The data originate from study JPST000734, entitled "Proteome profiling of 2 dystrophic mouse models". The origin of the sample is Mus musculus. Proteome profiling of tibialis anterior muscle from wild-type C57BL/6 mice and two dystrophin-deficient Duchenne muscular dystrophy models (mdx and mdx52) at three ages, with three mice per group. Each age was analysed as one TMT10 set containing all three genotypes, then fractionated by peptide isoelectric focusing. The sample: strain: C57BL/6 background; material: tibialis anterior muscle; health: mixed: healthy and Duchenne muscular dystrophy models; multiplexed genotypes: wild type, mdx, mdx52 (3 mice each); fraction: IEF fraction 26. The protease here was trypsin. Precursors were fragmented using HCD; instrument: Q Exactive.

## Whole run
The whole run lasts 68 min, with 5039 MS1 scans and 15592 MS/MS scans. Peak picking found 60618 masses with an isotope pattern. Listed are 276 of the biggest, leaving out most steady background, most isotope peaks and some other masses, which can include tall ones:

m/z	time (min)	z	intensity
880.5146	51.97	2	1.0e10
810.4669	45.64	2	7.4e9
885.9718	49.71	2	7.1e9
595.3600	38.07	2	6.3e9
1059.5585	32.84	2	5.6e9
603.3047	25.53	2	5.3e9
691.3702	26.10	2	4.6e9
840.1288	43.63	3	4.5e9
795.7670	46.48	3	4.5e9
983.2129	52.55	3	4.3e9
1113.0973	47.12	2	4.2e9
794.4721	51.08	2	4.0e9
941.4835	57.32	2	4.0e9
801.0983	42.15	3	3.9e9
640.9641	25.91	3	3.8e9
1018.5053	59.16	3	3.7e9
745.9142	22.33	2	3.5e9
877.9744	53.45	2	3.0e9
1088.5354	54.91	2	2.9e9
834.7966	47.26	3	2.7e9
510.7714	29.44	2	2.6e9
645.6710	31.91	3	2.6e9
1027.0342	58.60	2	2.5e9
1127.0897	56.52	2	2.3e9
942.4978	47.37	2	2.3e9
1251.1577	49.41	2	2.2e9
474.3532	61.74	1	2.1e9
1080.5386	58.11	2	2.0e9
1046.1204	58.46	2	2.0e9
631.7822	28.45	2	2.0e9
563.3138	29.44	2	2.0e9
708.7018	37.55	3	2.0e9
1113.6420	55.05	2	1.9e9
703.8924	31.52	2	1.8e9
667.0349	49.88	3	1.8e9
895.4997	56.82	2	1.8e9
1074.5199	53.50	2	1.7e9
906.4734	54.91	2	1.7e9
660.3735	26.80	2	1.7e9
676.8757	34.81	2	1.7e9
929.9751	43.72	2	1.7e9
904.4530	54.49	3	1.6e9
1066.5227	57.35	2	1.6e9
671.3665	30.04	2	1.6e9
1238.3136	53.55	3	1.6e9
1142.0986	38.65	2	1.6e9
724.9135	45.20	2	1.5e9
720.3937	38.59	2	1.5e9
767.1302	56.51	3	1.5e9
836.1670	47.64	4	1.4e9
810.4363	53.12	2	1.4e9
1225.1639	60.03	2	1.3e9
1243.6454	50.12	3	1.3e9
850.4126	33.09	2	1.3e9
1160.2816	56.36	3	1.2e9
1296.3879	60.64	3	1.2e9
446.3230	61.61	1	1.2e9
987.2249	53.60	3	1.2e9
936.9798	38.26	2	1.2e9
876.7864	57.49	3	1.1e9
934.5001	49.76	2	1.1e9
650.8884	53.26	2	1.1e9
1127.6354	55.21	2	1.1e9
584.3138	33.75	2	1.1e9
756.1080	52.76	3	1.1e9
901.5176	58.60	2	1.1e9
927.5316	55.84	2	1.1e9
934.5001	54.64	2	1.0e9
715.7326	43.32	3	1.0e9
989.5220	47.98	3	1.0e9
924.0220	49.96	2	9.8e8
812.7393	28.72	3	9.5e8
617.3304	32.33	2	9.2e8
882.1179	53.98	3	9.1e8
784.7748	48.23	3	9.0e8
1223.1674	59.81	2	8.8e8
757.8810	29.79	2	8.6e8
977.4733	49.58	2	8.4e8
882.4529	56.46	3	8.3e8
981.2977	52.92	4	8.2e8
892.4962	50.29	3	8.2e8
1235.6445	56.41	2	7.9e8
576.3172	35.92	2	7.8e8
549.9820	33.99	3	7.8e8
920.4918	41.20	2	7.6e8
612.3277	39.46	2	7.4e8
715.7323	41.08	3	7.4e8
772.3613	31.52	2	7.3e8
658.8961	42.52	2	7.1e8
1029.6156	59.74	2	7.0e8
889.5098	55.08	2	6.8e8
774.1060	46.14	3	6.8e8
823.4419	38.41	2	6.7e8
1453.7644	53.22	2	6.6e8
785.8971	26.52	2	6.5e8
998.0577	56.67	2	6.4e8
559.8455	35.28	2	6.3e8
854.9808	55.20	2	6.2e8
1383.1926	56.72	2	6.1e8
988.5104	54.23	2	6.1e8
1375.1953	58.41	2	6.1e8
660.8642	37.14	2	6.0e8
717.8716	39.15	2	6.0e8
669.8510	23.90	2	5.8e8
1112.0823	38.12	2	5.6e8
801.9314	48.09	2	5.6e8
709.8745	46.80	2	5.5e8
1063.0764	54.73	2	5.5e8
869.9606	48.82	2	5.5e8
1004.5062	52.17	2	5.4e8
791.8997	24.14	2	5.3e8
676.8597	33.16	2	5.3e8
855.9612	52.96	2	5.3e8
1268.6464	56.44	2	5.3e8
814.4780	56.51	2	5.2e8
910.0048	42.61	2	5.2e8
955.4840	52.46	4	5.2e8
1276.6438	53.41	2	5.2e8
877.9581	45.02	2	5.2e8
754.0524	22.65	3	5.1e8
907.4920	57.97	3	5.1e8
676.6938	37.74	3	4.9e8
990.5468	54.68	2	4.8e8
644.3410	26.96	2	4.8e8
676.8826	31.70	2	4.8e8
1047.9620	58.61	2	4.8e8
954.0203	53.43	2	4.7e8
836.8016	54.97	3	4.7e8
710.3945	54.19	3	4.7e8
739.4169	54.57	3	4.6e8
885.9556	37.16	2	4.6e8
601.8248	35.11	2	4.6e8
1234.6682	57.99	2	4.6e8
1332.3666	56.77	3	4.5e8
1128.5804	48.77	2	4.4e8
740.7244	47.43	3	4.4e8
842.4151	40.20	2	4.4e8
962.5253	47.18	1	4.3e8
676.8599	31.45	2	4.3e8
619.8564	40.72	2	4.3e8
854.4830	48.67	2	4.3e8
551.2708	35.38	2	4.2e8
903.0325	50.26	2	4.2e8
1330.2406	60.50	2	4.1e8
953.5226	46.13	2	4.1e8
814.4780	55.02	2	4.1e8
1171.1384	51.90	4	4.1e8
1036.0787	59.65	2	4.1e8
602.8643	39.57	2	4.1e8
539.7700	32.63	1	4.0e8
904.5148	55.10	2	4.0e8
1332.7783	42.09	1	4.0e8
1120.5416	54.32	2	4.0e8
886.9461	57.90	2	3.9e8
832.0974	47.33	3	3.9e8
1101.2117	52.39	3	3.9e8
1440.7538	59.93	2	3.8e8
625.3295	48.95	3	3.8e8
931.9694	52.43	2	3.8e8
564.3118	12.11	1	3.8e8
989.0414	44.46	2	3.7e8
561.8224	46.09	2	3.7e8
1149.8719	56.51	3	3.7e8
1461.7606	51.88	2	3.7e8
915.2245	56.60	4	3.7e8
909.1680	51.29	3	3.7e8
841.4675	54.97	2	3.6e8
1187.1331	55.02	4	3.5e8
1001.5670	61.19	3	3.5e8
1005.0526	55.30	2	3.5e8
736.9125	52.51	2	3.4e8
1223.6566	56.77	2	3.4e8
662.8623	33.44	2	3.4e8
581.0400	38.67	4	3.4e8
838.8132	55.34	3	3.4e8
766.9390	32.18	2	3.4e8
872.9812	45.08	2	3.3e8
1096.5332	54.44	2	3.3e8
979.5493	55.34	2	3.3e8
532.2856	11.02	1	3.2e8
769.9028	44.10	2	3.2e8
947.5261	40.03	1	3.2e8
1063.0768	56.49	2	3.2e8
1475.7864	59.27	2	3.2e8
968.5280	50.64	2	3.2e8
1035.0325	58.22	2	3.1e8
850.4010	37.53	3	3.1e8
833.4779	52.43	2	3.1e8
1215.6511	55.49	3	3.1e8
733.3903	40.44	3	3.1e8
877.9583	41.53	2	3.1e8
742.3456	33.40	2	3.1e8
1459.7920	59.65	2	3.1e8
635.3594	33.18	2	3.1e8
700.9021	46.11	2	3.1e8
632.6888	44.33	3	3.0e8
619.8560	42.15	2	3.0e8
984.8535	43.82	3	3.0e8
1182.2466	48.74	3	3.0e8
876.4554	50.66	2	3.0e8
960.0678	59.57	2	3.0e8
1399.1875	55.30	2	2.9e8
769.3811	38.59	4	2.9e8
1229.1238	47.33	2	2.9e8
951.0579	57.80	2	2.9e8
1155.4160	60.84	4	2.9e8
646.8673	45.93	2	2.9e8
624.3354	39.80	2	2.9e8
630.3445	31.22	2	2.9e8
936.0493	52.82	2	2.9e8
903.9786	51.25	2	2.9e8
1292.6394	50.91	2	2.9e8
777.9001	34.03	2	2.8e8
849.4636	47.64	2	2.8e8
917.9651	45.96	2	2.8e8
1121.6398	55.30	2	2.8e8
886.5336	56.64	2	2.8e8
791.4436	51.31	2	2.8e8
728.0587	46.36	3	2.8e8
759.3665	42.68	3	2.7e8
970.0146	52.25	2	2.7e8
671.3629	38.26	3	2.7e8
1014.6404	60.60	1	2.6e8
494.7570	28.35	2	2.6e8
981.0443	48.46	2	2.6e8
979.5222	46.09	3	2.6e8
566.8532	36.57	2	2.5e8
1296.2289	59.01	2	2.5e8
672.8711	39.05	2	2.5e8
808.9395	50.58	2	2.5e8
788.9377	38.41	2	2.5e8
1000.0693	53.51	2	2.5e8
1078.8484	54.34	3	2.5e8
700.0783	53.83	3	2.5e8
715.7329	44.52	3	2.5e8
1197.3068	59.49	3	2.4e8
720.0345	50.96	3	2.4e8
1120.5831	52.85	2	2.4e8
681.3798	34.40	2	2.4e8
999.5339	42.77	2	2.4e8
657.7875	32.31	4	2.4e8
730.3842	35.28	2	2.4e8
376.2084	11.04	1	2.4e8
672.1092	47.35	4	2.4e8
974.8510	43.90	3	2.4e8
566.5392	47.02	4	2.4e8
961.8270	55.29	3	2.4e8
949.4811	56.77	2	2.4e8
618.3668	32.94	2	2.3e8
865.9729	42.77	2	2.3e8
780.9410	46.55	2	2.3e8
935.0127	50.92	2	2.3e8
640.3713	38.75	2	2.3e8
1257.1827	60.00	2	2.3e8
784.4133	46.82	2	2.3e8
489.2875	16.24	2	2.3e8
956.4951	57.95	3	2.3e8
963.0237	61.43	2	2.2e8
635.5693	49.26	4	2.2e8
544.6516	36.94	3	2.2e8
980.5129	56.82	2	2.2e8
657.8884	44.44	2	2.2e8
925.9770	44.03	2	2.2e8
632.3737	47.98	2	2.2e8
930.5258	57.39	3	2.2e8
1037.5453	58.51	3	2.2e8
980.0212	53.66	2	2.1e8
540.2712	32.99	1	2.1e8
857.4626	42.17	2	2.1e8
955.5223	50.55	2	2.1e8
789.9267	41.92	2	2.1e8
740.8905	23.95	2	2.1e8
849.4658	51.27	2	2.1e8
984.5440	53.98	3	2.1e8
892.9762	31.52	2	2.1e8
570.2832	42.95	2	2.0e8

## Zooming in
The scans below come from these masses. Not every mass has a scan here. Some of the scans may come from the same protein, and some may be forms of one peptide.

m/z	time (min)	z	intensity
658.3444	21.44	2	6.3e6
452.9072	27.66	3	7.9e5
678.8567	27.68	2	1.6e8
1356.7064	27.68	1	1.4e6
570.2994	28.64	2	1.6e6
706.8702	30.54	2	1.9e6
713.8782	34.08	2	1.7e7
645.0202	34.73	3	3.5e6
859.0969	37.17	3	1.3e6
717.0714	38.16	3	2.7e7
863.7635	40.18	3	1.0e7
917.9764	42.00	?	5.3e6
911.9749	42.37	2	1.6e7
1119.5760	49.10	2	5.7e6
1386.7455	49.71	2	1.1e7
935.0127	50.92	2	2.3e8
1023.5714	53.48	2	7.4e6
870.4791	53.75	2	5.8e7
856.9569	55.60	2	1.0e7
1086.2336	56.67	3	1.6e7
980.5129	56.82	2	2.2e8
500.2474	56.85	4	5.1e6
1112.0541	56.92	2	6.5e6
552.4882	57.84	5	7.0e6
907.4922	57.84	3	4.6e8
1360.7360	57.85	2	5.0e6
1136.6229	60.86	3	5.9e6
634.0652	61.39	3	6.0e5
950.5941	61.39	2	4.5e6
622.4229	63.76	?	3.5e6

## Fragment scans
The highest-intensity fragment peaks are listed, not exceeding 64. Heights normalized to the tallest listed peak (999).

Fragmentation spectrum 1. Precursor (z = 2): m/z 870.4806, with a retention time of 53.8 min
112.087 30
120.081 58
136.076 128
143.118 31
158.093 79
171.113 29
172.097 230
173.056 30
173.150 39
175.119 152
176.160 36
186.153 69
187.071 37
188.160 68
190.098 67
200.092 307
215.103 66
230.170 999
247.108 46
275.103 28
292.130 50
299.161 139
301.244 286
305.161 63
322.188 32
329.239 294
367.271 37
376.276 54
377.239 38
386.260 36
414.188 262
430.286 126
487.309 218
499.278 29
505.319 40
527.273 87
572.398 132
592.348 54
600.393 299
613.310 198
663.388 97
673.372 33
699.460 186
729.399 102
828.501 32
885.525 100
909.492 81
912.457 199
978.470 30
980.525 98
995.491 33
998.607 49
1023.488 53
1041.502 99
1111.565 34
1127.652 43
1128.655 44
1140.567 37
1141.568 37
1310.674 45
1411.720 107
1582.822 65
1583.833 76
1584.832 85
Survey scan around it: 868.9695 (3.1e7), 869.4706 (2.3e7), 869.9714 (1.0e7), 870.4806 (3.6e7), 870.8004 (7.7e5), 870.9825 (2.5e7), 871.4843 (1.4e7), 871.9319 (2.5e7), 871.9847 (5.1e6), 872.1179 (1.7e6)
Marked peaks: 112.087 [immonium R-NH3] | 120.081 [immonium F] | 136.076 [immonium Y] | 143.118 [internal GL-CO] | 158.093 [y1-NH3] | 171.113 [internal GL] | 175.119 [y1] | 187.071 [internal EG] | 230.170 [whole tag] | 292.130 [internal YQ] | 301.244 [a1] | 305.161 [y2-NH3] | 322.188 [y2] | 329.239 [b1] | 430.286 [b2] | 487.309 [b3] | 572.398 [a4] | 600.393 [b4] | 613.310 [y4] | 699.460 [b5] | 828.501 [b6] | 885.525 [b7] | 912.457 [y7] | 998.607 [b8] | 1023.488 [y8-H2O] | 1041.502 [y8] | 1127.652 [b9] | 1128.655 [b9+i] | 1140.567 [y9] | 1141.568 [y9+i] | 1310.674 [y11] | 1411.720 [y12]
Best match: (+229.16)-VTGLVEGLEYQFR
ID confidence: high, 99%
Alternatives: none close

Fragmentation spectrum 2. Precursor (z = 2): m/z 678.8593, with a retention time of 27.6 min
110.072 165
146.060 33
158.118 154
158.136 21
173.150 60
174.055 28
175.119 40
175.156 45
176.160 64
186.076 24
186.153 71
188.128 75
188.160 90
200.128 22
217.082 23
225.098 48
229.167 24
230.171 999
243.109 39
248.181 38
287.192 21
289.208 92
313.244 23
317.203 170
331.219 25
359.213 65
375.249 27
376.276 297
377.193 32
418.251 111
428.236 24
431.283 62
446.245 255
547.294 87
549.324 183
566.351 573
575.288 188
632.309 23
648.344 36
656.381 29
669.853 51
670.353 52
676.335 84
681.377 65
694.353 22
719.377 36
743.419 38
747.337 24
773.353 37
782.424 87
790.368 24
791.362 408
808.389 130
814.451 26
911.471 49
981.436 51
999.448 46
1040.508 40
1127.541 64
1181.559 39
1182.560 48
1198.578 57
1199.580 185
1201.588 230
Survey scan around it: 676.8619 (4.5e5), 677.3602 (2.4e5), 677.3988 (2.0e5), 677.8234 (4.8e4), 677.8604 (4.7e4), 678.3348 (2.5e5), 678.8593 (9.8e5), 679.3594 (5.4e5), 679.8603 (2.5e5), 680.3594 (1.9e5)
Marked peaks: 217.082 [internal TD] | 230.171 [whole tag] | 289.208 [a1] | 317.203 [b1] | 376.276 [y1] | 418.251 [a2] | 428.236 [b2-H2O] | 446.245 [b2] | 547.294 [a3] | 549.324 [y2-NH3] | 566.351 [y2] | 575.288 [b3] | 648.344 [a4] | 669.853 [precursor-H2O(2+)] | 670.353 [precursor-H2O(2+)+i] | 676.335 [b4] | 681.377 [y3] | 773.353 [b5-H2O] | 782.424 [y4] | 791.362 [b5] | 911.471 [y5] | 981.436 [b6] | 1040.508 [y6]
Best match: (+229.16)-SEETDW(+3.99)K(+229.16)
ID confidence: fairly high, 90%
Alternatives: none close

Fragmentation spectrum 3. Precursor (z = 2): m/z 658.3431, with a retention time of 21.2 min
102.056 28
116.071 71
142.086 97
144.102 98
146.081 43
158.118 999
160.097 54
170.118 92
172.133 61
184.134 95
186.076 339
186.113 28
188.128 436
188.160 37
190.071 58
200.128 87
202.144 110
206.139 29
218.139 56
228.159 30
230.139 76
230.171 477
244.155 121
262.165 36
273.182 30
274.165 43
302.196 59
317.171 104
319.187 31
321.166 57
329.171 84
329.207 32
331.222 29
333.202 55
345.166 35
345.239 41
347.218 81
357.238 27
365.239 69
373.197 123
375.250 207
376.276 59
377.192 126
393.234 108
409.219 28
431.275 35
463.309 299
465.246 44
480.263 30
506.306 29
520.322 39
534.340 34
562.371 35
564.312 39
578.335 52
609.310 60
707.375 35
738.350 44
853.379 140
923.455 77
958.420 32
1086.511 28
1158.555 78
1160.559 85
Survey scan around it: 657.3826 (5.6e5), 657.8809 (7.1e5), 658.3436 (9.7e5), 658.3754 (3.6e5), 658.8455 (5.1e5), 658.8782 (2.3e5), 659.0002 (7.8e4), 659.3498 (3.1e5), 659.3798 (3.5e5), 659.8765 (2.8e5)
Marked peaks: 102.056 [immonium E] | 230.171 [whole tag] | 365.239 [a1] | 376.276 [y1] | 393.234 [b1] | 463.309 [y2] | 480.263 [b2] | 578.335 [y3] | 609.310 [b3] | 707.375 [y4] | 738.350 [b4] | 853.379 [b5] | 923.455 [y6]
Best match: (+229.16)-YSEEDSK(+229.16)
ID confidence: high, 99%
Alternatives: none close

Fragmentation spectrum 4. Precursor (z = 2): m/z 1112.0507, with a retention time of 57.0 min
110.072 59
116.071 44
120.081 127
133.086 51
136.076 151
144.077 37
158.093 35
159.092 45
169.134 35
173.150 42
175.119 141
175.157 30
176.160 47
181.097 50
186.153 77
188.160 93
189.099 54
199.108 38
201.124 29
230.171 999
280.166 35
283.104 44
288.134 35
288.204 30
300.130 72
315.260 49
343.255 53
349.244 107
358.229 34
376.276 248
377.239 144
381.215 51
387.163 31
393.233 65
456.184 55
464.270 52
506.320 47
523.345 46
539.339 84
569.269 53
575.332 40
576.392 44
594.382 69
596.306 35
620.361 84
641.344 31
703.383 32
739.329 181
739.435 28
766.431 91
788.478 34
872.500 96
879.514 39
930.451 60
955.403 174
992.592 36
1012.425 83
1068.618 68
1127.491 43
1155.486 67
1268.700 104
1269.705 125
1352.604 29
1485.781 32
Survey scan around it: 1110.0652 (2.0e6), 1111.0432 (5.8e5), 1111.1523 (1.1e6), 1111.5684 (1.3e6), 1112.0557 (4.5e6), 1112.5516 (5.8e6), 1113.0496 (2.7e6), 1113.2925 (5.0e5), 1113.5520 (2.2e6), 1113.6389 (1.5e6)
Marked peaks: 120.081 [immonium F] | 158.093 [y1-NH3] | 159.092 [immonium W] | 175.119 [y1] | 230.171 [whole tag] | 288.204 [y2] | 349.244 [a1] | 377.239 [b1] | 464.270 [b2] | 575.332 [y4] | 596.306 [a3] | 739.329 [b4] | 872.500 [y7] | 955.403 [b6] | 1012.425 [b7] | 1068.618 [y9] | 1127.491 [a8] | 1155.486 [b8] | 1268.700 [y11] | 1269.705 [y11+i]
Best match: (+229.16)-FSC(+57.02)DTDGE(+14.02)PVPTVTWLR
ID confidence: fairly high, 90%
Alternatives: none close

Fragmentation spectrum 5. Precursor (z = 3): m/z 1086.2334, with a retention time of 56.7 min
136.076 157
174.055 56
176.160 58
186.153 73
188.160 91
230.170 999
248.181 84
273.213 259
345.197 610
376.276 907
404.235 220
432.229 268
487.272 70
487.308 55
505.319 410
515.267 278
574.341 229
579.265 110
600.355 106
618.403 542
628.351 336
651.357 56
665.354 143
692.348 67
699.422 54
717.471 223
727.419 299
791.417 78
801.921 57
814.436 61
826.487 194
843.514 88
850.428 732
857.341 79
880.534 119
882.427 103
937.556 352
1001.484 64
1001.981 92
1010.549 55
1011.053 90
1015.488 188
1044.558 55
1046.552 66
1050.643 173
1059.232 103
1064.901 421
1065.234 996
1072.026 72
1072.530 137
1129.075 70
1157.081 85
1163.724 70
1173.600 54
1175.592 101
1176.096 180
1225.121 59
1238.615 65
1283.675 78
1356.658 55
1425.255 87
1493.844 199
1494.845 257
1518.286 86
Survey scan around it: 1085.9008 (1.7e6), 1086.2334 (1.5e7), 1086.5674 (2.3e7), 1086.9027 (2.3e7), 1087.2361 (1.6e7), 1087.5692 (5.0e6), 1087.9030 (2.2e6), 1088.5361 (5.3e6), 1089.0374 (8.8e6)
Marked peaks: 136.076 [immonium Y] | 230.170 [whole tag] | 345.197 [b1] | 376.276 [y1] | 404.235 [a2] | 432.229 [b2] | 487.308 [y2-H2O] | 505.319 [y2] | 515.267 [b3-CH4SO] | 579.265 [b3] | 618.403 [y3] | 628.351 [b4-CH4SO] | 692.348 [b4] | 717.471 [y4] | 727.419 [b5-CH4SO] | 791.417 [b5] | 826.487 [b6-CH4SO] | 880.534 [y5] | 882.427 [b13(2+)] | 937.556 [y6] | 1010.549 [y17(2+)] | 1011.053 [y17(2+)+i] | 1044.558 [b7-CH4SO] | 1050.643 [y7] | 1064.901 [precursor-CH4SO(3+)] | 1065.234 [precursor-CH4SO(3+)+i] | 1163.724 [y8] | 1173.600 [b8-CH4SO] | 1175.592 [y19-NH3(2+)] | 1176.096 [y19-NH3(2+)+i] | 1225.121 [y20-NH3(2+)] | 1493.844 [y12] | 1494.845 [y12+i]
Best match: (+229.16)-DSM(+15.99)IVVW(+31.99)ERPASDGGSEILGYVLEK(+229.16)
ID confidence: fairly high, 85%
Alternatives: none close

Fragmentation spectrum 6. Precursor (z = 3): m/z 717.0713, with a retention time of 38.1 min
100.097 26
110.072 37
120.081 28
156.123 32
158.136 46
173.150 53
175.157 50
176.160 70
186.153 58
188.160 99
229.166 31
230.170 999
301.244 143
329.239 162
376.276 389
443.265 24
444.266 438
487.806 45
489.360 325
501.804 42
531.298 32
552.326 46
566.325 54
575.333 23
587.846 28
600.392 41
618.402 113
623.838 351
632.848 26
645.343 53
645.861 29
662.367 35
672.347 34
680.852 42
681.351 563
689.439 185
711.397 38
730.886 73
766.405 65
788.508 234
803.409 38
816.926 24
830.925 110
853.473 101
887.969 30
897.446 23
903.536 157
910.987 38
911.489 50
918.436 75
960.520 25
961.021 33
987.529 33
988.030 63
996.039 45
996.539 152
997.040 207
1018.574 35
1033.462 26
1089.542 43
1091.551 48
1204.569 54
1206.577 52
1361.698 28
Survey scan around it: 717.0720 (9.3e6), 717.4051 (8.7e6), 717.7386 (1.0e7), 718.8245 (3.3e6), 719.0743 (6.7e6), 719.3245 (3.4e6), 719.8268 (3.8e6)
Marked peaks: 230.170 [whole tag] | 301.244 [a1] | 329.239 [b1] | 376.276 [y1] | 443.265 [y6-H2O(2+)] | 444.266 [b2] | 489.360 [y2] | 501.804 [b5(2+)] | 531.298 [b3] | 566.325 [b6(2+)] | 600.392 [y3-H2O] | 618.402 [y3] | 623.838 [b7(2+)] | 645.343 [b4] | 672.347 [b8-H2O(2+)] | 681.351 [b8(2+)] | 689.439 [y4] | 711.397 [precursor-NH3(3+)] | 730.886 [b9(2+)] | 766.405 [b10(2+)] | 788.508 [y5] | 830.925 [b11(2+)] | 853.473 [y11(2+)] | 903.536 [y6] | 910.987 [y12(2+)] | 911.489 [y12(2+)+i] | 1361.698 [b8]
Best match: (+229.16)-VDSNK(+229.16)EDDVAELK(+229.16)
ID confidence: high, 99%
Alternatives: none close

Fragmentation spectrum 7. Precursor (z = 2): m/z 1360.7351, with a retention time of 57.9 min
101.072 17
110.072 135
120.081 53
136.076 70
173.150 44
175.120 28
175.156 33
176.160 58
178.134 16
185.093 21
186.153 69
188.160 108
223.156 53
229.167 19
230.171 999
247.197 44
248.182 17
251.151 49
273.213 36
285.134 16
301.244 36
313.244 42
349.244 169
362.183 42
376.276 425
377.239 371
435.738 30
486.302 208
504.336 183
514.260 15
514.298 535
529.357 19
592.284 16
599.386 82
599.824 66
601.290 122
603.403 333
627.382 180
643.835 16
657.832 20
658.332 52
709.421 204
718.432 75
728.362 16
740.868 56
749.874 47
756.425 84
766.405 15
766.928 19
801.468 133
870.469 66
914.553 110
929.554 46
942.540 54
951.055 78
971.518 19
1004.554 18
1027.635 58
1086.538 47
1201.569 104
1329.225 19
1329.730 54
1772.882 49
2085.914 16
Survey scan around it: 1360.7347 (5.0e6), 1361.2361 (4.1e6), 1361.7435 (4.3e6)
Marked peaks: 101.072 [immonium Q] | 110.072 [immonium H] | 120.081 [immonium F] | 223.156 [internal HI-CO] | 230.171 [whole tag] | 251.151 [internal HI] | 349.244 [a1] | 376.276 [y1] | 377.239 [b1] | 486.302 [a2] | 504.336 [y2] | 514.298 [b2] | 599.386 [a3] | 603.403 [y3] | 627.382 [b3] | 657.832 [b9(2+)] | 718.432 [y4] | 749.874 [b11-H2O(2+)] | 756.425 [b4] | 801.468 [y5-CH4SO] | 870.469 [b5] | 914.553 [y6-CH4SO] | 971.518 [b6] | 1027.635 [y7-CH4SO] | 1086.538 [b7] | 1201.569 [b8]
Best match: (+229.16)-FHIENTDDLTTLIIM(+15.99)DVQK(+229.16)
ID confidence: high, 99%
Alternatives: none close

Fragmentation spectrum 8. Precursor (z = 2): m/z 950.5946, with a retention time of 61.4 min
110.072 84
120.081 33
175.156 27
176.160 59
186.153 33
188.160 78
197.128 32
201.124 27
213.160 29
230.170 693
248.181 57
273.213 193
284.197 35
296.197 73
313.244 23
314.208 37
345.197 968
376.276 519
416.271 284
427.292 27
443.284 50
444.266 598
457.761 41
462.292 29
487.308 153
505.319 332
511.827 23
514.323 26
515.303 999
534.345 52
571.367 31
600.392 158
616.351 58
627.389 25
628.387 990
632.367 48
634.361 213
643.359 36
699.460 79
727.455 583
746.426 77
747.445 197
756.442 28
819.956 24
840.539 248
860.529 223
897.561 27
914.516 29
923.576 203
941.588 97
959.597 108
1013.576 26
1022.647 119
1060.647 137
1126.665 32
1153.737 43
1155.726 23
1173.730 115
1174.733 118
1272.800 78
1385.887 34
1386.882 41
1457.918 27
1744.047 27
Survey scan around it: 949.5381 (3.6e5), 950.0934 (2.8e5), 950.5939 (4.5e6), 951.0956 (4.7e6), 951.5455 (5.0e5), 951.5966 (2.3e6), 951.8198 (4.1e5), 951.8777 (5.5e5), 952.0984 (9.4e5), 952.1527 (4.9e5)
Marked peaks: 201.124 [internal TV] | 213.160 [internal LV] | 230.170 [whole tag] | 284.197 [internal VAL] | 296.197 [internal VLT-H2O] | 314.208 [internal VLT] | 345.197 [b1] | 376.276 [y1] | 416.271 [a2] | 427.292 [internal LVLT] | 444.266 [b2] | 487.308 [a3] | 505.319 [y2] | 515.303 [b3] | 600.392 [a4] | 616.351 [y3-H2O] | 628.387 [b4] | 634.361 [y3] | 699.460 [a5] | 727.455 [b5] | 747.445 [y4] | 840.539 [b6] | 860.529 [y5] | 923.576 [b7-H2O] | 941.588 [b7] | 959.597 [y6] | 1022.647 [b8-H2O] | 1060.647 [y7] | 1153.737 [b9] | 1155.726 [y8-H2O] | 1173.730 [y8] | 1174.733 [y8+i] | 1272.800 [y9] | 1385.887 [y10] | 1386.882 [y10+i]
Best match: (+229.16)-DVALVLTVLLEEK(+229.16)
ID confidence: high, 99%
Alternatives: none close
Apparently also in the isolation window: (+229.16)-DILATNGVIHFIDELLIPDSAK(+229.16) (3+), giving 534.345 [y3] | 571.367 [b3] | 746.426 [y5] | 914.516 [b7] | 1013.576 [b8] | 1126.665 [b9]

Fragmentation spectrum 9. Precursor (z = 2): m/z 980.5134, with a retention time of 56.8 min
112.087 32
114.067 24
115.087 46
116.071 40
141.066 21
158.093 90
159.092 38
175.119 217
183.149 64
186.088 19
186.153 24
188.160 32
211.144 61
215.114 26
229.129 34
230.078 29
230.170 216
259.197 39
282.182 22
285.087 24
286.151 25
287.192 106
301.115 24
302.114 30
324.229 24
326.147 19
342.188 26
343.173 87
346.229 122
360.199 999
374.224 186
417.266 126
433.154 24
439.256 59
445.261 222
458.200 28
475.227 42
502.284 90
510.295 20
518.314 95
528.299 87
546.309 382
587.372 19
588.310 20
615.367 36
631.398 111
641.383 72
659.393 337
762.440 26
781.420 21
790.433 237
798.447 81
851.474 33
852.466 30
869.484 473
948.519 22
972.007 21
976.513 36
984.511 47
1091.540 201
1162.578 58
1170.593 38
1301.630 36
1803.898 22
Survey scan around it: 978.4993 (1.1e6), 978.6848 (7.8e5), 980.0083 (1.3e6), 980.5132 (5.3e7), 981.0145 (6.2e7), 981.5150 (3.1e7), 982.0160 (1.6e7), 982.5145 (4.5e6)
Marked peaks: 112.087 [immonium R-NH3] | 158.093 [y1-NH3] | 159.092 [immonium W] | 175.119 [y1] | 183.149 [internal PL-CO] | 186.088 [internal GGA] | 211.144 [internal PL] | 229.129 [y2-NH3] | 230.078 [internal DGG] | 230.170 [whole tag] | 259.197 [a1] | 282.182 [internal APL] | 286.151 [y3-NH3] | 287.192 [b1] | 301.115 [internal DGGA] | 302.114 [internal WD] | 324.229 [internal PLL] | 342.188 [y4-H2O] | 343.173 [y4-NH3] | 346.229 [a2] | 360.199 [y4] | 374.224 [b2] | 417.266 [a3] | 433.154 [internal MWD] | 439.256 [internal PLLD] | 445.261 [b3] | 458.200 [y5-NH3] | 475.227 [y5] | 518.314 [a4] | 528.299 [b4-H2O] | 546.309 [b4] | 588.310 [y6] | 631.398 [a5] | 641.383 [b5-H2O] | 659.393 [b5] | 762.440 [a6] | 781.420 [y8-NH3] | 790.433 [b6] | 798.447 [y8] | 851.474 [y9-H2O] | 869.484 [y9] | 948.519 [a7] | 972.007 [precursor-NH3(2+)] | 976.513 [b7] | 984.511 [y10] | 1091.540 [b8] | 1162.578 [b9] | 1170.593 [y11] | 1301.630 [y12]
Best match: (+229.16)-GSATLMWDAPLLDGGAR
ID confidence: high, 99%
Alternatives: none close

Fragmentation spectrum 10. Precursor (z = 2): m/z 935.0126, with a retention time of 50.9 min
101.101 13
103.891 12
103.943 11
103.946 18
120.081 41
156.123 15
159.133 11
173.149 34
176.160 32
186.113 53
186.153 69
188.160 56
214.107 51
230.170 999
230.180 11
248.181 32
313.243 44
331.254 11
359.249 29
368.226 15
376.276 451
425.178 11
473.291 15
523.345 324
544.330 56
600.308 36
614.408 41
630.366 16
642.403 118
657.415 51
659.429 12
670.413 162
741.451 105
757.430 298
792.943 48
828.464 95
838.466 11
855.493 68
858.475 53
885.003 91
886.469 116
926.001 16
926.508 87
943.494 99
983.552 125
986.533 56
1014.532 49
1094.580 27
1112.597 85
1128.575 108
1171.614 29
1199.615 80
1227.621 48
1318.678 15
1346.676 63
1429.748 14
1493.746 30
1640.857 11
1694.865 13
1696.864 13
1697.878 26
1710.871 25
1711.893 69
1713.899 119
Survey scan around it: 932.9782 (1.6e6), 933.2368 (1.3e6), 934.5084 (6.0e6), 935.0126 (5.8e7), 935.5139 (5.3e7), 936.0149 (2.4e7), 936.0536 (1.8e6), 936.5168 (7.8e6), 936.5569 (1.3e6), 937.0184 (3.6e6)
Marked peaks: 120.081 [immonium F] | 230.170 [whole tag] | 359.249 [y1-NH3] | 376.276 [y1] | 523.345 [y2] | 600.308 [b9(2+)] | 614.408 [a3] | 642.403 [b3] | 670.413 [y3] | 741.451 [y4] | 757.430 [b4] | 838.466 [y5-NH3] | 855.493 [y5] | 858.475 [a5] | 886.469 [b5] | 926.001 [precursor-H2O(2+)] | 926.508 [precursor-NH3(2+)] | 943.494 [b6] | 983.552 [y7] | 986.533 [a7] | 1014.532 [b7] | 1094.580 [y8-H2O] | 1112.597 [y8] | 1128.575 [b8] | 1171.614 [a9] | 1199.615 [b9] | 1227.621 [y9] | 1318.678 [a10] | 1346.676 [b10] | 1493.746 [b11]
Best match: (+229.16)-IAK(+100.02)DEGANAFFK(+229.16)
ID confidence: fairly high, 90%
Alternatives: none close

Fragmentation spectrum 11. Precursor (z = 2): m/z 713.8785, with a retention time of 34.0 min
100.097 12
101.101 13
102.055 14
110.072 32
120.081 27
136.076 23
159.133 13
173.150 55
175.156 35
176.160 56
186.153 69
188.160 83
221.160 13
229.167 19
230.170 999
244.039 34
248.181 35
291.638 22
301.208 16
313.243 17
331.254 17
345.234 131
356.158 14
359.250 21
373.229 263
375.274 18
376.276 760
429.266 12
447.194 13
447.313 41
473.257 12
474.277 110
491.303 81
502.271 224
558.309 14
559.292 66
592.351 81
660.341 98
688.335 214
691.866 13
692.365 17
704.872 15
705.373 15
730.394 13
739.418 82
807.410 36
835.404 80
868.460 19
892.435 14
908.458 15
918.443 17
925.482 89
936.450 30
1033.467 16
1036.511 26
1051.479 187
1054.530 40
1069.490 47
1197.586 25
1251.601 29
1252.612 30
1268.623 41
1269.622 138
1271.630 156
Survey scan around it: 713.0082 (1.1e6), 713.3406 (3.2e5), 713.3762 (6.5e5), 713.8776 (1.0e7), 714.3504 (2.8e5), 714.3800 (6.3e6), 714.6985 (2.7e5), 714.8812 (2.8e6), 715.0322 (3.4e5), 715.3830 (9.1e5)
Marked peaks: 102.055 [immonium E] | 120.081 [immonium F] | 230.170 [whole tag] | 345.234 [a1] | 359.250 [y1-NH3] | 373.229 [b1] | 376.276 [y1] | 474.277 [a2] | 491.303 [y2] | 502.271 [b2] | 559.292 [b3] | 592.351 [y3] | 660.341 [a4] | 688.335 [b4] | 704.872 [precursor-H2O(2+)] | 705.373 [precursor-H2O(2+)+i] | 739.418 [y4] | 807.410 [a5] | 835.404 [b5] | 868.460 [y5] | 908.458 [y6-NH3] | 918.443 [b6-H2O] | 925.482 [y6] | 936.450 [b6] | 1033.467 [b7-H2O] | 1036.511 [y7-H2O] | 1051.479 [b7] | 1054.530 [y7]
Best match: (+229.16)-E(+14.02)EGEFTDK(+229.16)
ID confidence: fairly high, 90%
Alternatives: none close

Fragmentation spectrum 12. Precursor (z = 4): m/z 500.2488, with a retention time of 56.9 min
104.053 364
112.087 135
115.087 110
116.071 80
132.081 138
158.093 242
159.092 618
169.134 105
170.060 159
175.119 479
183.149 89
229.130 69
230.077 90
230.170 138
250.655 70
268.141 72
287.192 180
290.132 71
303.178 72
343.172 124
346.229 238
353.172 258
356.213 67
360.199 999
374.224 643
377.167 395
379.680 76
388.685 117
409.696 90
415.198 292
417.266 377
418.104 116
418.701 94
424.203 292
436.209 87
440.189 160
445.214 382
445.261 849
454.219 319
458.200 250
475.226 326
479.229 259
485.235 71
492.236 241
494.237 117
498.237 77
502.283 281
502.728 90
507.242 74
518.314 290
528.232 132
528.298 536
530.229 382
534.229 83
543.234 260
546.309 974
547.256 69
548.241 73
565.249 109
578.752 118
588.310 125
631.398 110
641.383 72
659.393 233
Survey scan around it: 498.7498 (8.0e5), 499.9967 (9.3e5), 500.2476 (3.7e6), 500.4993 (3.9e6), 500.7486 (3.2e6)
Marked peaks: none made
Best match: unknown

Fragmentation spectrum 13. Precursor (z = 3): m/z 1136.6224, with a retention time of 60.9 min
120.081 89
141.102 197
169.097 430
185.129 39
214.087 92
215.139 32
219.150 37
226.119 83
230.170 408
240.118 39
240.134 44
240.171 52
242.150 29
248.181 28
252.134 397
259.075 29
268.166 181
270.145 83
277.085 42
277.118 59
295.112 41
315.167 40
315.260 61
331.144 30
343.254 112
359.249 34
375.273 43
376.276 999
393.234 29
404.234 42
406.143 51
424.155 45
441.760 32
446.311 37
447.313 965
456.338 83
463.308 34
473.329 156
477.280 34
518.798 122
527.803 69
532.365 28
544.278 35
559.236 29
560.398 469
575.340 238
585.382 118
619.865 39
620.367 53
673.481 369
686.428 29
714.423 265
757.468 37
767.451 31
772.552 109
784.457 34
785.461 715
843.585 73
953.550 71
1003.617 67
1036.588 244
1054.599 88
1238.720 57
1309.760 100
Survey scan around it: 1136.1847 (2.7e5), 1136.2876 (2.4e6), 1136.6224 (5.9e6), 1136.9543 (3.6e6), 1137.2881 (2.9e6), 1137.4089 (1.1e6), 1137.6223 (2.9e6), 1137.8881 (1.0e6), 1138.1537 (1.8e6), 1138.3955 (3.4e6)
Marked peaks: 120.081 [immonium F] | 141.102 [internal AP-CO] | 169.097 [internal AP] | 185.129 [internal IA] | 215.139 [internal TI] | 230.170 [whole tag] | 240.134 [internal APA] | 252.134 [internal PAT-H2O] | 259.075 [internal M(+15.99)E-H2O] | 268.166 [internal PAV] | 270.145 [internal PAT] | 277.085 [internal M(+15.99)E] | 277.118 [internal FE] | 295.112 [internal FM(+15.99)] | 315.260 [a1] | 331.144 [internal C(+57.02)AV] | 343.254 [b1] | 359.249 [y1-NH3] | 376.276 [y1] | 406.143 [internal EFM(+15.99)-H2O] | 424.155 [internal EFM(+15.99)] | 447.313 [y2] | 456.338 [b2] | 544.278 [internal PAVFE] | 560.398 [y3] | 585.382 [b3] | 673.481 [y4] | 686.428 [a4] | 714.423 [b4] | 757.468 [a5] | 767.451 [b5-H2O] | 772.552 [y5] | 785.461 [b5] | 843.585 [y6] | 953.550 [b7] | 1003.617 [y7] | 1036.588 [b8-H2O] | 1054.599 [b8] | 1238.720 [b10] | 1309.760 [b11]
Best match: (+229.16)-IIEEAPATIAAPAVFEFM(+15.99)EQC(+57.02)AVLLAK(+229.16) selected as M+1
ID confidence: fairly high, 95%
Alternatives: none close

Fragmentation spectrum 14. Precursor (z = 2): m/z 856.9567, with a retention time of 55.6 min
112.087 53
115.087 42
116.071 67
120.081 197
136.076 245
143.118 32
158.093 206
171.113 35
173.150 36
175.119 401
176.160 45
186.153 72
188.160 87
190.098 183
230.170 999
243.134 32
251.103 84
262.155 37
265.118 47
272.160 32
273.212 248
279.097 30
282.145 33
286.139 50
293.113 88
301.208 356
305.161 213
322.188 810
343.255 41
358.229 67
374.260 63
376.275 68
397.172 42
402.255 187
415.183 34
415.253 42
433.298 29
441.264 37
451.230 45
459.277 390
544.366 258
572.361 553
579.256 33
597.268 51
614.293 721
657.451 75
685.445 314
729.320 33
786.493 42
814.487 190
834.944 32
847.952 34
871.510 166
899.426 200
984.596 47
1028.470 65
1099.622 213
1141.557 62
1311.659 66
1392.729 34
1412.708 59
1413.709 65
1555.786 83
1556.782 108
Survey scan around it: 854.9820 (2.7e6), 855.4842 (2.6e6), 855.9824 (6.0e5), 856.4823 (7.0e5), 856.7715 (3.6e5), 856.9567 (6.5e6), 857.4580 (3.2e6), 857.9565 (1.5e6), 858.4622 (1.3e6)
Marked peaks: 112.087 [immonium R-NH3] | 120.081 [immonium F] | 136.076 [immonium Y] | 143.118 [internal GL-CO] | 158.093 [y1-NH3] | 171.113 [internal GL] | 175.119 [y1] | 230.170 [whole tag] | 243.134 [internal IE] | 251.103 [internal DY-CO] | 265.118 [internal YQ(+0.98)-CO] | 272.160 [internal TGL] | 273.212 [a1] | 279.097 [internal DY] | 286.139 [internal GLD] | 293.113 [internal YQ(+0.98)] | 301.208 [b1] | 305.161 [y2-NH3] | 322.188 [y2] | 374.260 [a2] | 402.255 [b2] | 415.183 [internal EGLD] | 441.264 [b3-H2O] | 451.230 [y3] | 459.277 [b3] | 544.366 [a4] | 572.361 [b4] | 597.268 [y4-NH3] | 614.293 [y4] | 657.451 [a5] | 685.445 [b5] | 729.320 [y5] | 786.493 [a6] | 814.487 [b6] | 847.952 [precursor-H2O(2+)] | 871.510 [b7] | 899.426 [y7] | 984.596 [b8] | 1028.470 [y8] | 1099.622 [b9] | 1141.557 [y9] | 1311.659 [y11] | 1412.708 [y12] | 1413.709 [y12+i]
Best match: (+229.16)-ATGLIEGLDYQ(+0.98)FR
ID confidence: high, 99%
Alternatives: none close

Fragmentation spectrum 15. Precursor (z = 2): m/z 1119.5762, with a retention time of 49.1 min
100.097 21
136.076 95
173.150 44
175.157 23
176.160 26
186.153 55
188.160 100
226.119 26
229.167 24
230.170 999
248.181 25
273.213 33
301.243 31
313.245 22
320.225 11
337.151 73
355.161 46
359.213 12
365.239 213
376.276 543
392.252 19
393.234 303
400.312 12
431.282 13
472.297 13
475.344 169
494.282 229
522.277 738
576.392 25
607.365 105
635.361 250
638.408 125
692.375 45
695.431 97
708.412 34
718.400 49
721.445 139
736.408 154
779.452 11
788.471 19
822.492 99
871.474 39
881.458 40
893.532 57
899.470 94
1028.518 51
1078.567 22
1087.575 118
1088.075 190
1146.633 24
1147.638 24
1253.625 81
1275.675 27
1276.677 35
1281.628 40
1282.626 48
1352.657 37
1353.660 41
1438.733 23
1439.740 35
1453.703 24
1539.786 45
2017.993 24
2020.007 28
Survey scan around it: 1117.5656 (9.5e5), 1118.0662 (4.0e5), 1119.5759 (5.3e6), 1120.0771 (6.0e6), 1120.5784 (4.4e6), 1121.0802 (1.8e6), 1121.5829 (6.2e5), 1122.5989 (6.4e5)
Marked peaks: 136.076 [immonium Y] | 230.170 [whole tag] | 365.239 [a1] | 376.276 [y1] | 393.234 [b1] | 475.344 [y2] | 494.282 [a2] | 522.277 [b2] | 607.365 [a3] | 635.361 [b3] | 638.408 [y3] | 708.412 [a4] | 718.400 [b4-H2O] | 721.445 [y4-CH4SO] | 736.408 [b4] | 822.492 [y5-CH4SO] | 871.474 [a5] | 881.458 [b5-H2O] | 893.532 [y6-CH4SO] | 899.470 [b5] | 1028.518 [b6] | 1087.575 [precursor-CH4SO(2+)] | 1088.075 [precursor-CH4SO(2+)+i] | 1146.633 [y9-CH4SO] | 1147.638 [y9-CH4SO+i] | 1253.625 [a9] | 1275.675 [y10-CH4SO] | 1276.677 [y10-CH4SO+i] | 1281.628 [b9] | 1282.626 [b9+i] | 1352.657 [b10] | 1353.660 [b10+i] | 1438.733 [y11-CH4SO] | 1439.740 [y11-CH4SO+i] | 1453.703 [b11] | 1539.786 [y12-CH4SO]
Best match: (+229.16)-YEITYED(-18.01)GVATM(+15.99)YVK(+229.16)
ID confidence: fairly high, 85%
Alternatives: none close

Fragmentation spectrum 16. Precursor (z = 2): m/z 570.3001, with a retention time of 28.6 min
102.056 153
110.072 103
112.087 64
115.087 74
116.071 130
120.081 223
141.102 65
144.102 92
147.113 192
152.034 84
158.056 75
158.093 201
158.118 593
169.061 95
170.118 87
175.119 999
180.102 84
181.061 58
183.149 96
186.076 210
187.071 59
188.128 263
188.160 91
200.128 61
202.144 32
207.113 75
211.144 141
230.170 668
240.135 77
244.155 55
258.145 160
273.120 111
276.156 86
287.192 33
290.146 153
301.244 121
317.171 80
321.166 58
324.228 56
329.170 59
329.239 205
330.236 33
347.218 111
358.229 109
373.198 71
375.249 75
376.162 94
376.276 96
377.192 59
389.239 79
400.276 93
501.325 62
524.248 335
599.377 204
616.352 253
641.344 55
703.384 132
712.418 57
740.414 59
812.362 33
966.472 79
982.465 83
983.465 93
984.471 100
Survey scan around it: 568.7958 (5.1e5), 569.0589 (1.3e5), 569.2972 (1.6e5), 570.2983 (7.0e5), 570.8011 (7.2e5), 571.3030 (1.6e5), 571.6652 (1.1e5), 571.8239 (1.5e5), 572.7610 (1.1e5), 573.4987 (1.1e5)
Marked peaks: 112.087 [immonium R-NH3] | 120.081 [immonium F] | 158.093 [y1-NH3] | 175.119 [y1] | 230.170 [whole tag] | 273.120 [y2-NH3] | 290.146 [y2] | 301.244 [a1] | 329.239 [b1] | 400.276 [b2] | 501.325 [b3] | 524.248 [y4] | 616.352 [b4] | 703.384 [b5]
Best match: (+229.16)-VATDSFDR
ID confidence: high, 99%
Alternatives: none close

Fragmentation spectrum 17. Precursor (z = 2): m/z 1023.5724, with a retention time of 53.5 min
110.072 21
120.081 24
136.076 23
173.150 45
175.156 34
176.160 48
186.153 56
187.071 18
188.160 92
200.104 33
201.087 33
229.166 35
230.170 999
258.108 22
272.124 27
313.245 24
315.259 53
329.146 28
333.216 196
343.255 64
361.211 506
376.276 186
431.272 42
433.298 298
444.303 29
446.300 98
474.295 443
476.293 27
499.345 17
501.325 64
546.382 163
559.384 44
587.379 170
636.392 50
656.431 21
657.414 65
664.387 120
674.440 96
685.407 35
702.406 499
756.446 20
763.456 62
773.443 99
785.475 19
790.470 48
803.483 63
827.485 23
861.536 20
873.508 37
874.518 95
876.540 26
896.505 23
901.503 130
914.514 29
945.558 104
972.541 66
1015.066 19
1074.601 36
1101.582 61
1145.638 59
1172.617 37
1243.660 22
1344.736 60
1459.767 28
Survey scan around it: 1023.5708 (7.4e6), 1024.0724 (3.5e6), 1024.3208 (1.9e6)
Marked peaks: 187.071 [internal DA] | 200.104 [internal AQ] | 201.087 [internal AE] | 230.170 [whole tag] | 258.108 [internal EQ] | 272.124 [internal AEA] | 329.146 [internal QAE] | 333.216 [a1] | 361.211 [b1] | 376.276 [y1] | 433.298 [y2] | 446.300 [a2] | 474.295 [b2] | 546.382 [y3] | 559.384 [a3] | 587.379 [b3] | 656.431 [y4-H2O] | 657.414 [y4-NH3] | 674.440 [y4] | 702.406 [b4] | 773.443 [b5] | 785.475 [y5-H2O] | 803.483 [y5] | 873.508 [a6] | 874.518 [y6] | 901.503 [b6] | 945.558 [y7] | 972.541 [b7] | 1015.066 [precursor-NH3(2+)] | 1074.601 [y8] | 1101.582 [b8] | 1145.638 [y9] | 1172.617 [b9] | 1243.660 [b10] | 1344.736 [y11] | 1459.767 [y12]
Best match: (+229.16)-MLIDAQAEAAEQLGK(+229.16)
ID confidence: high, 99%
Alternatives: none close

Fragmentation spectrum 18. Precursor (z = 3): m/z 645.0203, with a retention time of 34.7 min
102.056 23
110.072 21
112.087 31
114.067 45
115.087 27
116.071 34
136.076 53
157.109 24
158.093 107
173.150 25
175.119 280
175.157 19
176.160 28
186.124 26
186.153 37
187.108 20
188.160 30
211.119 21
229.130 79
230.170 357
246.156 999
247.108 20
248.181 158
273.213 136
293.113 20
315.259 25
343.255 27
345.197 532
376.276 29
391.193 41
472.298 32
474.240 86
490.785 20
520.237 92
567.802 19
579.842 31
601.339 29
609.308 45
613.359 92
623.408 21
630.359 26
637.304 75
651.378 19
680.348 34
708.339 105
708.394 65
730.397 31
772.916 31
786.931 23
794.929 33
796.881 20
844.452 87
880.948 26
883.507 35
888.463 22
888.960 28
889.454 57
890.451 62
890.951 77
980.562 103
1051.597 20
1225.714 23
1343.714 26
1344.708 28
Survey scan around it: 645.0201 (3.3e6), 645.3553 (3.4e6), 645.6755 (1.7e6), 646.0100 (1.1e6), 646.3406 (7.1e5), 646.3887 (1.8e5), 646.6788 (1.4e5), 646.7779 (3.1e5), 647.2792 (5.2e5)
Marked peaks: 102.056 [immonium E] | 112.087 [immonium R-NH3] | 136.076 [immonium Y] | 157.109 [y1-H2O] | 158.093 [y1-NH3] | 175.119 [y1] | 229.130 [y2-NH3] | 230.170 [whole tag] | 246.156 [y2] | 293.113 [internal EY] | 345.197 [b1] | 474.240 [b2] | 609.308 [a3] | 613.359 [y9(2+)] | 623.408 [internal APPK(+229.16)] | 630.359 [b7(2+)] | 637.304 [b3] | 680.348 [a4] | 708.339 [b4] | 730.397 [b9(2+)] | 786.931 [b10(2+)] | 794.929 [y12(2+)] | 844.452 [b11(2+)] | 883.507 [internal PK(+229.16)AELD] | 1225.714 [y9]
Best match: (+229.16)-DEYAPPK(+229.16)AELDAR
ID confidence: high, 99%
Alternatives: none close

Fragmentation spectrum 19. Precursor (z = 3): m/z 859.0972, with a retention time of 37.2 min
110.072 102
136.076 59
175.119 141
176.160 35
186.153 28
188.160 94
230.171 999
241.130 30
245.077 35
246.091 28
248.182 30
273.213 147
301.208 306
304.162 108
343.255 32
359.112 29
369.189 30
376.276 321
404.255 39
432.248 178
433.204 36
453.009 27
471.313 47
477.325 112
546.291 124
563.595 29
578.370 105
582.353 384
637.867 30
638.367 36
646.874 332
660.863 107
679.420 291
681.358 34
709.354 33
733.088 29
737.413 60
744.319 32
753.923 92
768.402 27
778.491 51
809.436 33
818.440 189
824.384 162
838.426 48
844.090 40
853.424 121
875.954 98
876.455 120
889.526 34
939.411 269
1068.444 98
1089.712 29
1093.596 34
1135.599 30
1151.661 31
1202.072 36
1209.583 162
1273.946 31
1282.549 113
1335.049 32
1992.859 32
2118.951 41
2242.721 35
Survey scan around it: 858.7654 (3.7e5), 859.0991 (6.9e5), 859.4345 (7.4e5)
Marked peaks: 136.076 [immonium Y] | 230.171 [whole tag] | 245.077 [internal DE] | 246.091 [internal MN] | 273.213 [a1] | 301.208 [b1] | 376.276 [y1] | 404.255 [a2] | 432.248 [b2] | 477.325 [y2] | 546.291 [b3] | 578.370 [y3] | 638.367 [y9-H2O(2+)] | 679.420 [y4] | 681.358 [a4] | 709.354 [b4] | 778.491 [y5] | 824.384 [b5] | 853.424 [precursor-NH3(3+)] | 876.455 [y13(2+)] | 889.526 [y6-H2O] | 939.411 [b6] | 1068.444 [b7] | 1282.549 [b9]
Best match: (+229.16)-AMNYDDEVDETREVTTTK(+229.16)
ID confidence: high, 99%
Alternatives: none close

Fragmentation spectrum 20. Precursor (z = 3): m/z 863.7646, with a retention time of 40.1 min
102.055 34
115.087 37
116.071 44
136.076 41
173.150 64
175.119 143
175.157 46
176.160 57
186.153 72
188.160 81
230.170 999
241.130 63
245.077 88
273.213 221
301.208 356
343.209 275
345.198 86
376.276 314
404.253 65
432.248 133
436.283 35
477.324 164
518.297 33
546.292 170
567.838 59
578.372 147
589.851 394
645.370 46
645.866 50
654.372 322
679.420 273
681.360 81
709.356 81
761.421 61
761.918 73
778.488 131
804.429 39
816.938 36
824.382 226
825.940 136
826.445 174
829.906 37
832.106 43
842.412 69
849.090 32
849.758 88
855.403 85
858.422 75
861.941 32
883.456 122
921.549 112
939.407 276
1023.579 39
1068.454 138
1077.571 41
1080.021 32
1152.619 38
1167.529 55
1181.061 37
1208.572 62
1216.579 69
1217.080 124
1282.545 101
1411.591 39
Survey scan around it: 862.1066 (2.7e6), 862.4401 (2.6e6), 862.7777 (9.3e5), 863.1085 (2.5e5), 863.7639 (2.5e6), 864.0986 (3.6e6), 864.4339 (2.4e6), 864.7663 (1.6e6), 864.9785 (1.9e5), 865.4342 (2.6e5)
Compared with scan 19, the neutral mass is about 14.00 Da heavier. The peaks in common include scan 19's b6, b7, b9, y1, y2, y3, y4 and y5. Shifted by that mass, divided by the ion's charge: scan 19's y13(2+) to 883.456.
Marked peaks: 102.055 [immonium E] | 136.076 [immonium Y] | 230.170 [whole tag] | 245.077 [internal DE] | 273.213 [a1] | 301.208 [b1] | 376.276 [y1] | 404.253 [a2] | 432.248 [b2] | 477.324 [y2] | 518.297 [a3] | 546.292 [b3] | 578.372 [y3] | 589.851 [y8(2+)] | 645.370 [y9-H2O(2+)] | 645.866 [y9-NH3(2+)] | 654.372 [y9(2+)] | 679.420 [y4] | 681.360 [a4] | 709.356 [b4] | 761.421 [y11(2+)] | 761.918 [y11(2+)+i] | 778.488 [y5] | 816.938 [y12-H2O(2+)] | 824.382 [b5] | 825.940 [y12(2+)] | 826.445 [y12(2+)+i] | 883.456 [y13(2+)] | 921.549 [y6] | 939.407 [b6] | 1068.454 [b7] | 1167.529 [b8] | 1282.545 [b9] | 1411.591 [b10]
Best match: (+229.16)-AMNYDDEVDETRE(+14.02)VTTTK(+229.16)
ID confidence: fairly high, 85%
Alternatives: none close

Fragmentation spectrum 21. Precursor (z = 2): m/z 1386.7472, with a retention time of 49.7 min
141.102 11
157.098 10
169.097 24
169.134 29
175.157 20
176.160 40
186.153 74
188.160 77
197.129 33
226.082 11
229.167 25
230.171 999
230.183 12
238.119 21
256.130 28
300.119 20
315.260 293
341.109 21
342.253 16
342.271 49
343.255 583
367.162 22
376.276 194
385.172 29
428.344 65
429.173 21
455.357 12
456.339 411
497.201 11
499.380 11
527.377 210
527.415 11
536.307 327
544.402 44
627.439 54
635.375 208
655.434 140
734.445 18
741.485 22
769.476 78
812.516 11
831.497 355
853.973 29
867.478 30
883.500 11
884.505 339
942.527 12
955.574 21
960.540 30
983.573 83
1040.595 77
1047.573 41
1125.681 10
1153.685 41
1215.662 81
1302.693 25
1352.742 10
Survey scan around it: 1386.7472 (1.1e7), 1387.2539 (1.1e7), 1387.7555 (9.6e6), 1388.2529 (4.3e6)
Marked peaks: 141.102 [internal PA-CO] | 157.098 [internal VG] | 169.097 [internal PA] | 169.134 [internal PV-CO] | 197.129 [internal PV] | 230.171 [whole tag] | 238.119 [internal SPA-H2O] | 256.130 [internal SPA] | 315.260 [a1] | 343.255 [b1] | 376.276 [y1] | 385.172 [internal PASE] | 428.344 [a2] | 429.173 [internal AQND] | 456.339 [b2] | 499.380 [a3] | 527.377 [b3] | 536.307 [y2] | 627.439 [a4] | 635.375 [y3] | 655.434 [b4] | 734.445 [y4] | 741.485 [a5] | 769.476 [b5] | 831.497 [y5] | 867.478 [b6-NH3] | 884.505 [b6] | 942.527 [y6-H2O] | 955.574 [a7] | 960.540 [y6] | 983.573 [b7] | 1040.595 [b8] | 1047.573 [y7] | 1125.681 [a9] | 1153.685 [b9] | 1215.662 [y9] | 1302.693 [y10]
Best match: (+229.16)-IIAQNDVGLSETSPASEPVVC(+57.02)K(+229.16)
ID confidence: high, 99%
Alternatives: none close

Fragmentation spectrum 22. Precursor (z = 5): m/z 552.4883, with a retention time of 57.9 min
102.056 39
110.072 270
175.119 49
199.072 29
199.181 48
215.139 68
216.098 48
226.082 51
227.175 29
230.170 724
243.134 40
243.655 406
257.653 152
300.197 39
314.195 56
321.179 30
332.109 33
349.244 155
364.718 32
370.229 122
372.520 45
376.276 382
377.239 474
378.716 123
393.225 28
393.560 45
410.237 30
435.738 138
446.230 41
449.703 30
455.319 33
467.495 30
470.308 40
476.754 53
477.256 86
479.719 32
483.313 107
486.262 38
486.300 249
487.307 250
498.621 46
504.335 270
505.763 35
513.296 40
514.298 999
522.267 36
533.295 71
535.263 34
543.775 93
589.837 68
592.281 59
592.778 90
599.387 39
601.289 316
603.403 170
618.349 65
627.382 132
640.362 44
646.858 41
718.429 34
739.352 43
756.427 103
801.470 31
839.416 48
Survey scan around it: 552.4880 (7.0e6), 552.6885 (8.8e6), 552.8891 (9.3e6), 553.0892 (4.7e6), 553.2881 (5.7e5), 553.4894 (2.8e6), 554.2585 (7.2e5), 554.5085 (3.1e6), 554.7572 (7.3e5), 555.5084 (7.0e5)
Compared with scan 7, this peptide measures about 37.95 Da heavier. Shared peaks include scan 7's b1, b2, b3, b4, y1, y2 and y3.
Marked peaks: 102.056 [immonium E] | 110.072 [immonium H] | 199.181 [internal LI-CO] | 215.139 [internal LT] | 216.098 [internal NT] | 227.175 [internal LI] | 230.170 [whole tag] | 243.134 [internal IE] | 257.653 [b2(2+)] | 314.195 [b3(2+)] | 332.109 [internal TDD] | 349.244 [a1] | 376.276 [y1] | 377.239 [b1] | 378.716 [b4(2+)] | 435.738 [b5(2+)] | 477.256 [b6-H2O(2+)] | 486.262 [b6(2+)] | 486.300 [a2] | 487.307 [y2-NH3] | 504.335 [y2] | 514.298 [b2] | 535.263 [b7-NH3(2+)] | 543.775 [b7(2+)] | 592.281 [b8-H2O(2+)] | 592.778 [b8-NH3(2+)] | 599.387 [a3] | 601.289 [b8(2+)] | 603.403 [y3] | 627.382 [b3] | 739.352 [y4-NH3] | 756.427 [b4] | 839.416 [y5-CH4SO]
Best match: (+229.16)-FHIENTDDLTTLIIM(+15.99)DVQK(+229.16) with a calcium ion in place of two protons (+37.947 Da) (unlocalised)
ID confidence: fairly high, 90%
Alternatives: none close

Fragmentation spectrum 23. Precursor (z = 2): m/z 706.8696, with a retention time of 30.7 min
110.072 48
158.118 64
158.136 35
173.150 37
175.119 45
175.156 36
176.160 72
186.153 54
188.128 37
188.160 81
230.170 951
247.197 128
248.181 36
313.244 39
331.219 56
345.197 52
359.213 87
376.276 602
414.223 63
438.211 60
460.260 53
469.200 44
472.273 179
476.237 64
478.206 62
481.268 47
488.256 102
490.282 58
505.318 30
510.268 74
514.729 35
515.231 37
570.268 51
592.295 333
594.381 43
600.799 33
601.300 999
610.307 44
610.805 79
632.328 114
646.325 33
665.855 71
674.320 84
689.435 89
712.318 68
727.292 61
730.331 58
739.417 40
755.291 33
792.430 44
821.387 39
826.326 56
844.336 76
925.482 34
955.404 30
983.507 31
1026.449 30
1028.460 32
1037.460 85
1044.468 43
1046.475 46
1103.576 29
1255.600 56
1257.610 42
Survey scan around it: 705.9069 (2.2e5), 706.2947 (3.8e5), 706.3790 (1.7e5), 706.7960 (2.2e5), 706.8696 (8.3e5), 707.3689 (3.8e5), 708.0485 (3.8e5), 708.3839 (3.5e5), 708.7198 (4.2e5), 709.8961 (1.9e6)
Against scan 11, the neutral mass is about 14.02 Da lighter. Shared peaks include scan 11's y1, y4 and y6. Moved by the same mass: scan 11's b1 to 359.213, b2 to 488.256, b4 to 674.320, b5 to 821.387, b7 to 1037.460.
Marked peaks: 230.170 [whole tag] | 331.219 [a1] | 359.213 [b1] | 376.276 [y1] | 460.260 [a2] | 488.256 [b2] | 646.325 [a4] | 674.320 [b4] | 739.417 [y4] | 821.387 [b5] | 925.482 [y6] | 1037.460 [b7]
Best match: (+229.16)-EEGEFTDK(+229.16)
ID confidence: fairly high, 95%
Alternatives: none close

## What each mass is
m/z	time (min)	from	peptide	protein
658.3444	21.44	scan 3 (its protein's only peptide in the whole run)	(+229.16)-YSEEDSK(+229.16)	Acacb (rests on one peptide)
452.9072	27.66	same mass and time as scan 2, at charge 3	(+229.16)-SEETDW(+3.99)K(+229.16)	Ttn
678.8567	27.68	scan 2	(+229.16)-SEETDW(+3.99)K(+229.16)	Ttn
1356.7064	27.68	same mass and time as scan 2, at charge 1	(+229.16)-SEETDW(+3.99)K(+229.16)	Ttn
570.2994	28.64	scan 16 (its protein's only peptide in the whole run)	(+229.16)-VATDSFDR	Wdfy3 (rests on one peptide)
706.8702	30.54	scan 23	(+229.16)-EEGEFTDK(+229.16)	Ttn
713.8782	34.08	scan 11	(+229.16)-E(+14.02)EGEFTDK(+229.16)	Ttn
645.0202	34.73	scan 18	(+229.16)-DEYAPPK(+229.16)AELDAR	Ttn
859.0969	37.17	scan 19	(+229.16)-AMNYDDEVDETREVTTTK(+229.16)	Ttn
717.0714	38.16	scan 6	(+229.16)-VDSNK(+229.16)EDDVAELK(+229.16)	Rap1gds1
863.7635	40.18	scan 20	(+229.16)-AMNYDDEVDETRE(+14.02)VTTTK(+229.16)	Ttn
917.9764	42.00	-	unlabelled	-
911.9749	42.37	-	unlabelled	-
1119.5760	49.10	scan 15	(+229.16)-YEITYED(-18.01)GVATM(+15.99)YVK(+229.16)	Ttn
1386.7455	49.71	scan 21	(+229.16)-IIAQNDVGLSETSPASEPVVC(+57.02)K(+229.16)	Ttn
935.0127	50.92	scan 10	(+229.16)-IAK(+100.02)DEGANAFFK(+229.16)	Slc25a4
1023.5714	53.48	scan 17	(+229.16)-MLIDAQAEAAEQLGK(+229.16)	Rap1gds1
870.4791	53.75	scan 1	(+229.16)-VTGLVEGLEYQFR	Ttn
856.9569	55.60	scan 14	(+229.16)-ATGLIEGLDYQ(+0.98)FR	Ttn
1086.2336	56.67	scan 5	(+229.16)-DSM(+15.99)IVVW(+31.99)ERPASDGGSEILGYVLEK(+229.16)	Ttn
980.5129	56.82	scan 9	(+229.16)-GSATLMWDAPLLDGGAR	Ttn
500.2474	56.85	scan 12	unlabelled	-
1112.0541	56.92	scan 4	(+229.16)-FSC(+57.02)DTDGE(+14.02)PVPTVTWLR	Ttn
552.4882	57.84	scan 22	(+229.16)-FHIENTDDLTTLIIM(+15.99)DVQK(+229.16) and a calcium ion in place of two protons (+37.947 Da), position not fixed by the fragments	Ttn
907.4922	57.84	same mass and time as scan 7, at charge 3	(+229.16)-FHIENTDDLTTLIIM(+15.99)DVQK(+229.16)	Ttn
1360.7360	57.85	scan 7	(+229.16)-FHIENTDDLTTLIIM(+15.99)DVQK(+229.16)	Ttn
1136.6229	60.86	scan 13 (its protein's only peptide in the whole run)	(+229.16)-IIEEAPATIAAPAVFEFM(+15.99)EQC(+57.02)AVLLAK(+229.16) selected as M+1	Acacb (rests on one peptide)
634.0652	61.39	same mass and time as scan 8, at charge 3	(+229.16)-DVALVLTVLLEEK(+229.16)	Tor1aip1
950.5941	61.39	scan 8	(+229.16)-DVALVLTVLLEEK(+229.16)	Tor1aip1
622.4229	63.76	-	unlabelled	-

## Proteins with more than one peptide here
- Scans 1, 2, 4, 5, 7, 9, 11, 14, 15, 18, 19, 20, 21, 22 and 23: 12 peptides of Titin (Ttn, A2ASS6). These scans cover residues 24540-24564, 25850-25857, 27914-27920, 29607-29619, 30252-30268, 30691-30703, 30828-30840, 32193-32214, 33010-33027, 33404-33418, 34369-34385 and 35167-35185 of its 35213 residues.
- Scans 3 and 13: 2 peptides of Acetyl-CoA carboxylase 2 (Acacb, E9Q4Z2). These scans cover residues 520-546 and 1397-1403 of its 2448 residues.
- Scans 6 and 17: 2 peptides of Rap1 GTPase-GDP dissociation stimulator 1 (Rap1gds1, E9Q912). These scans cover residues 278-290 and 428-442 of its 607 residues.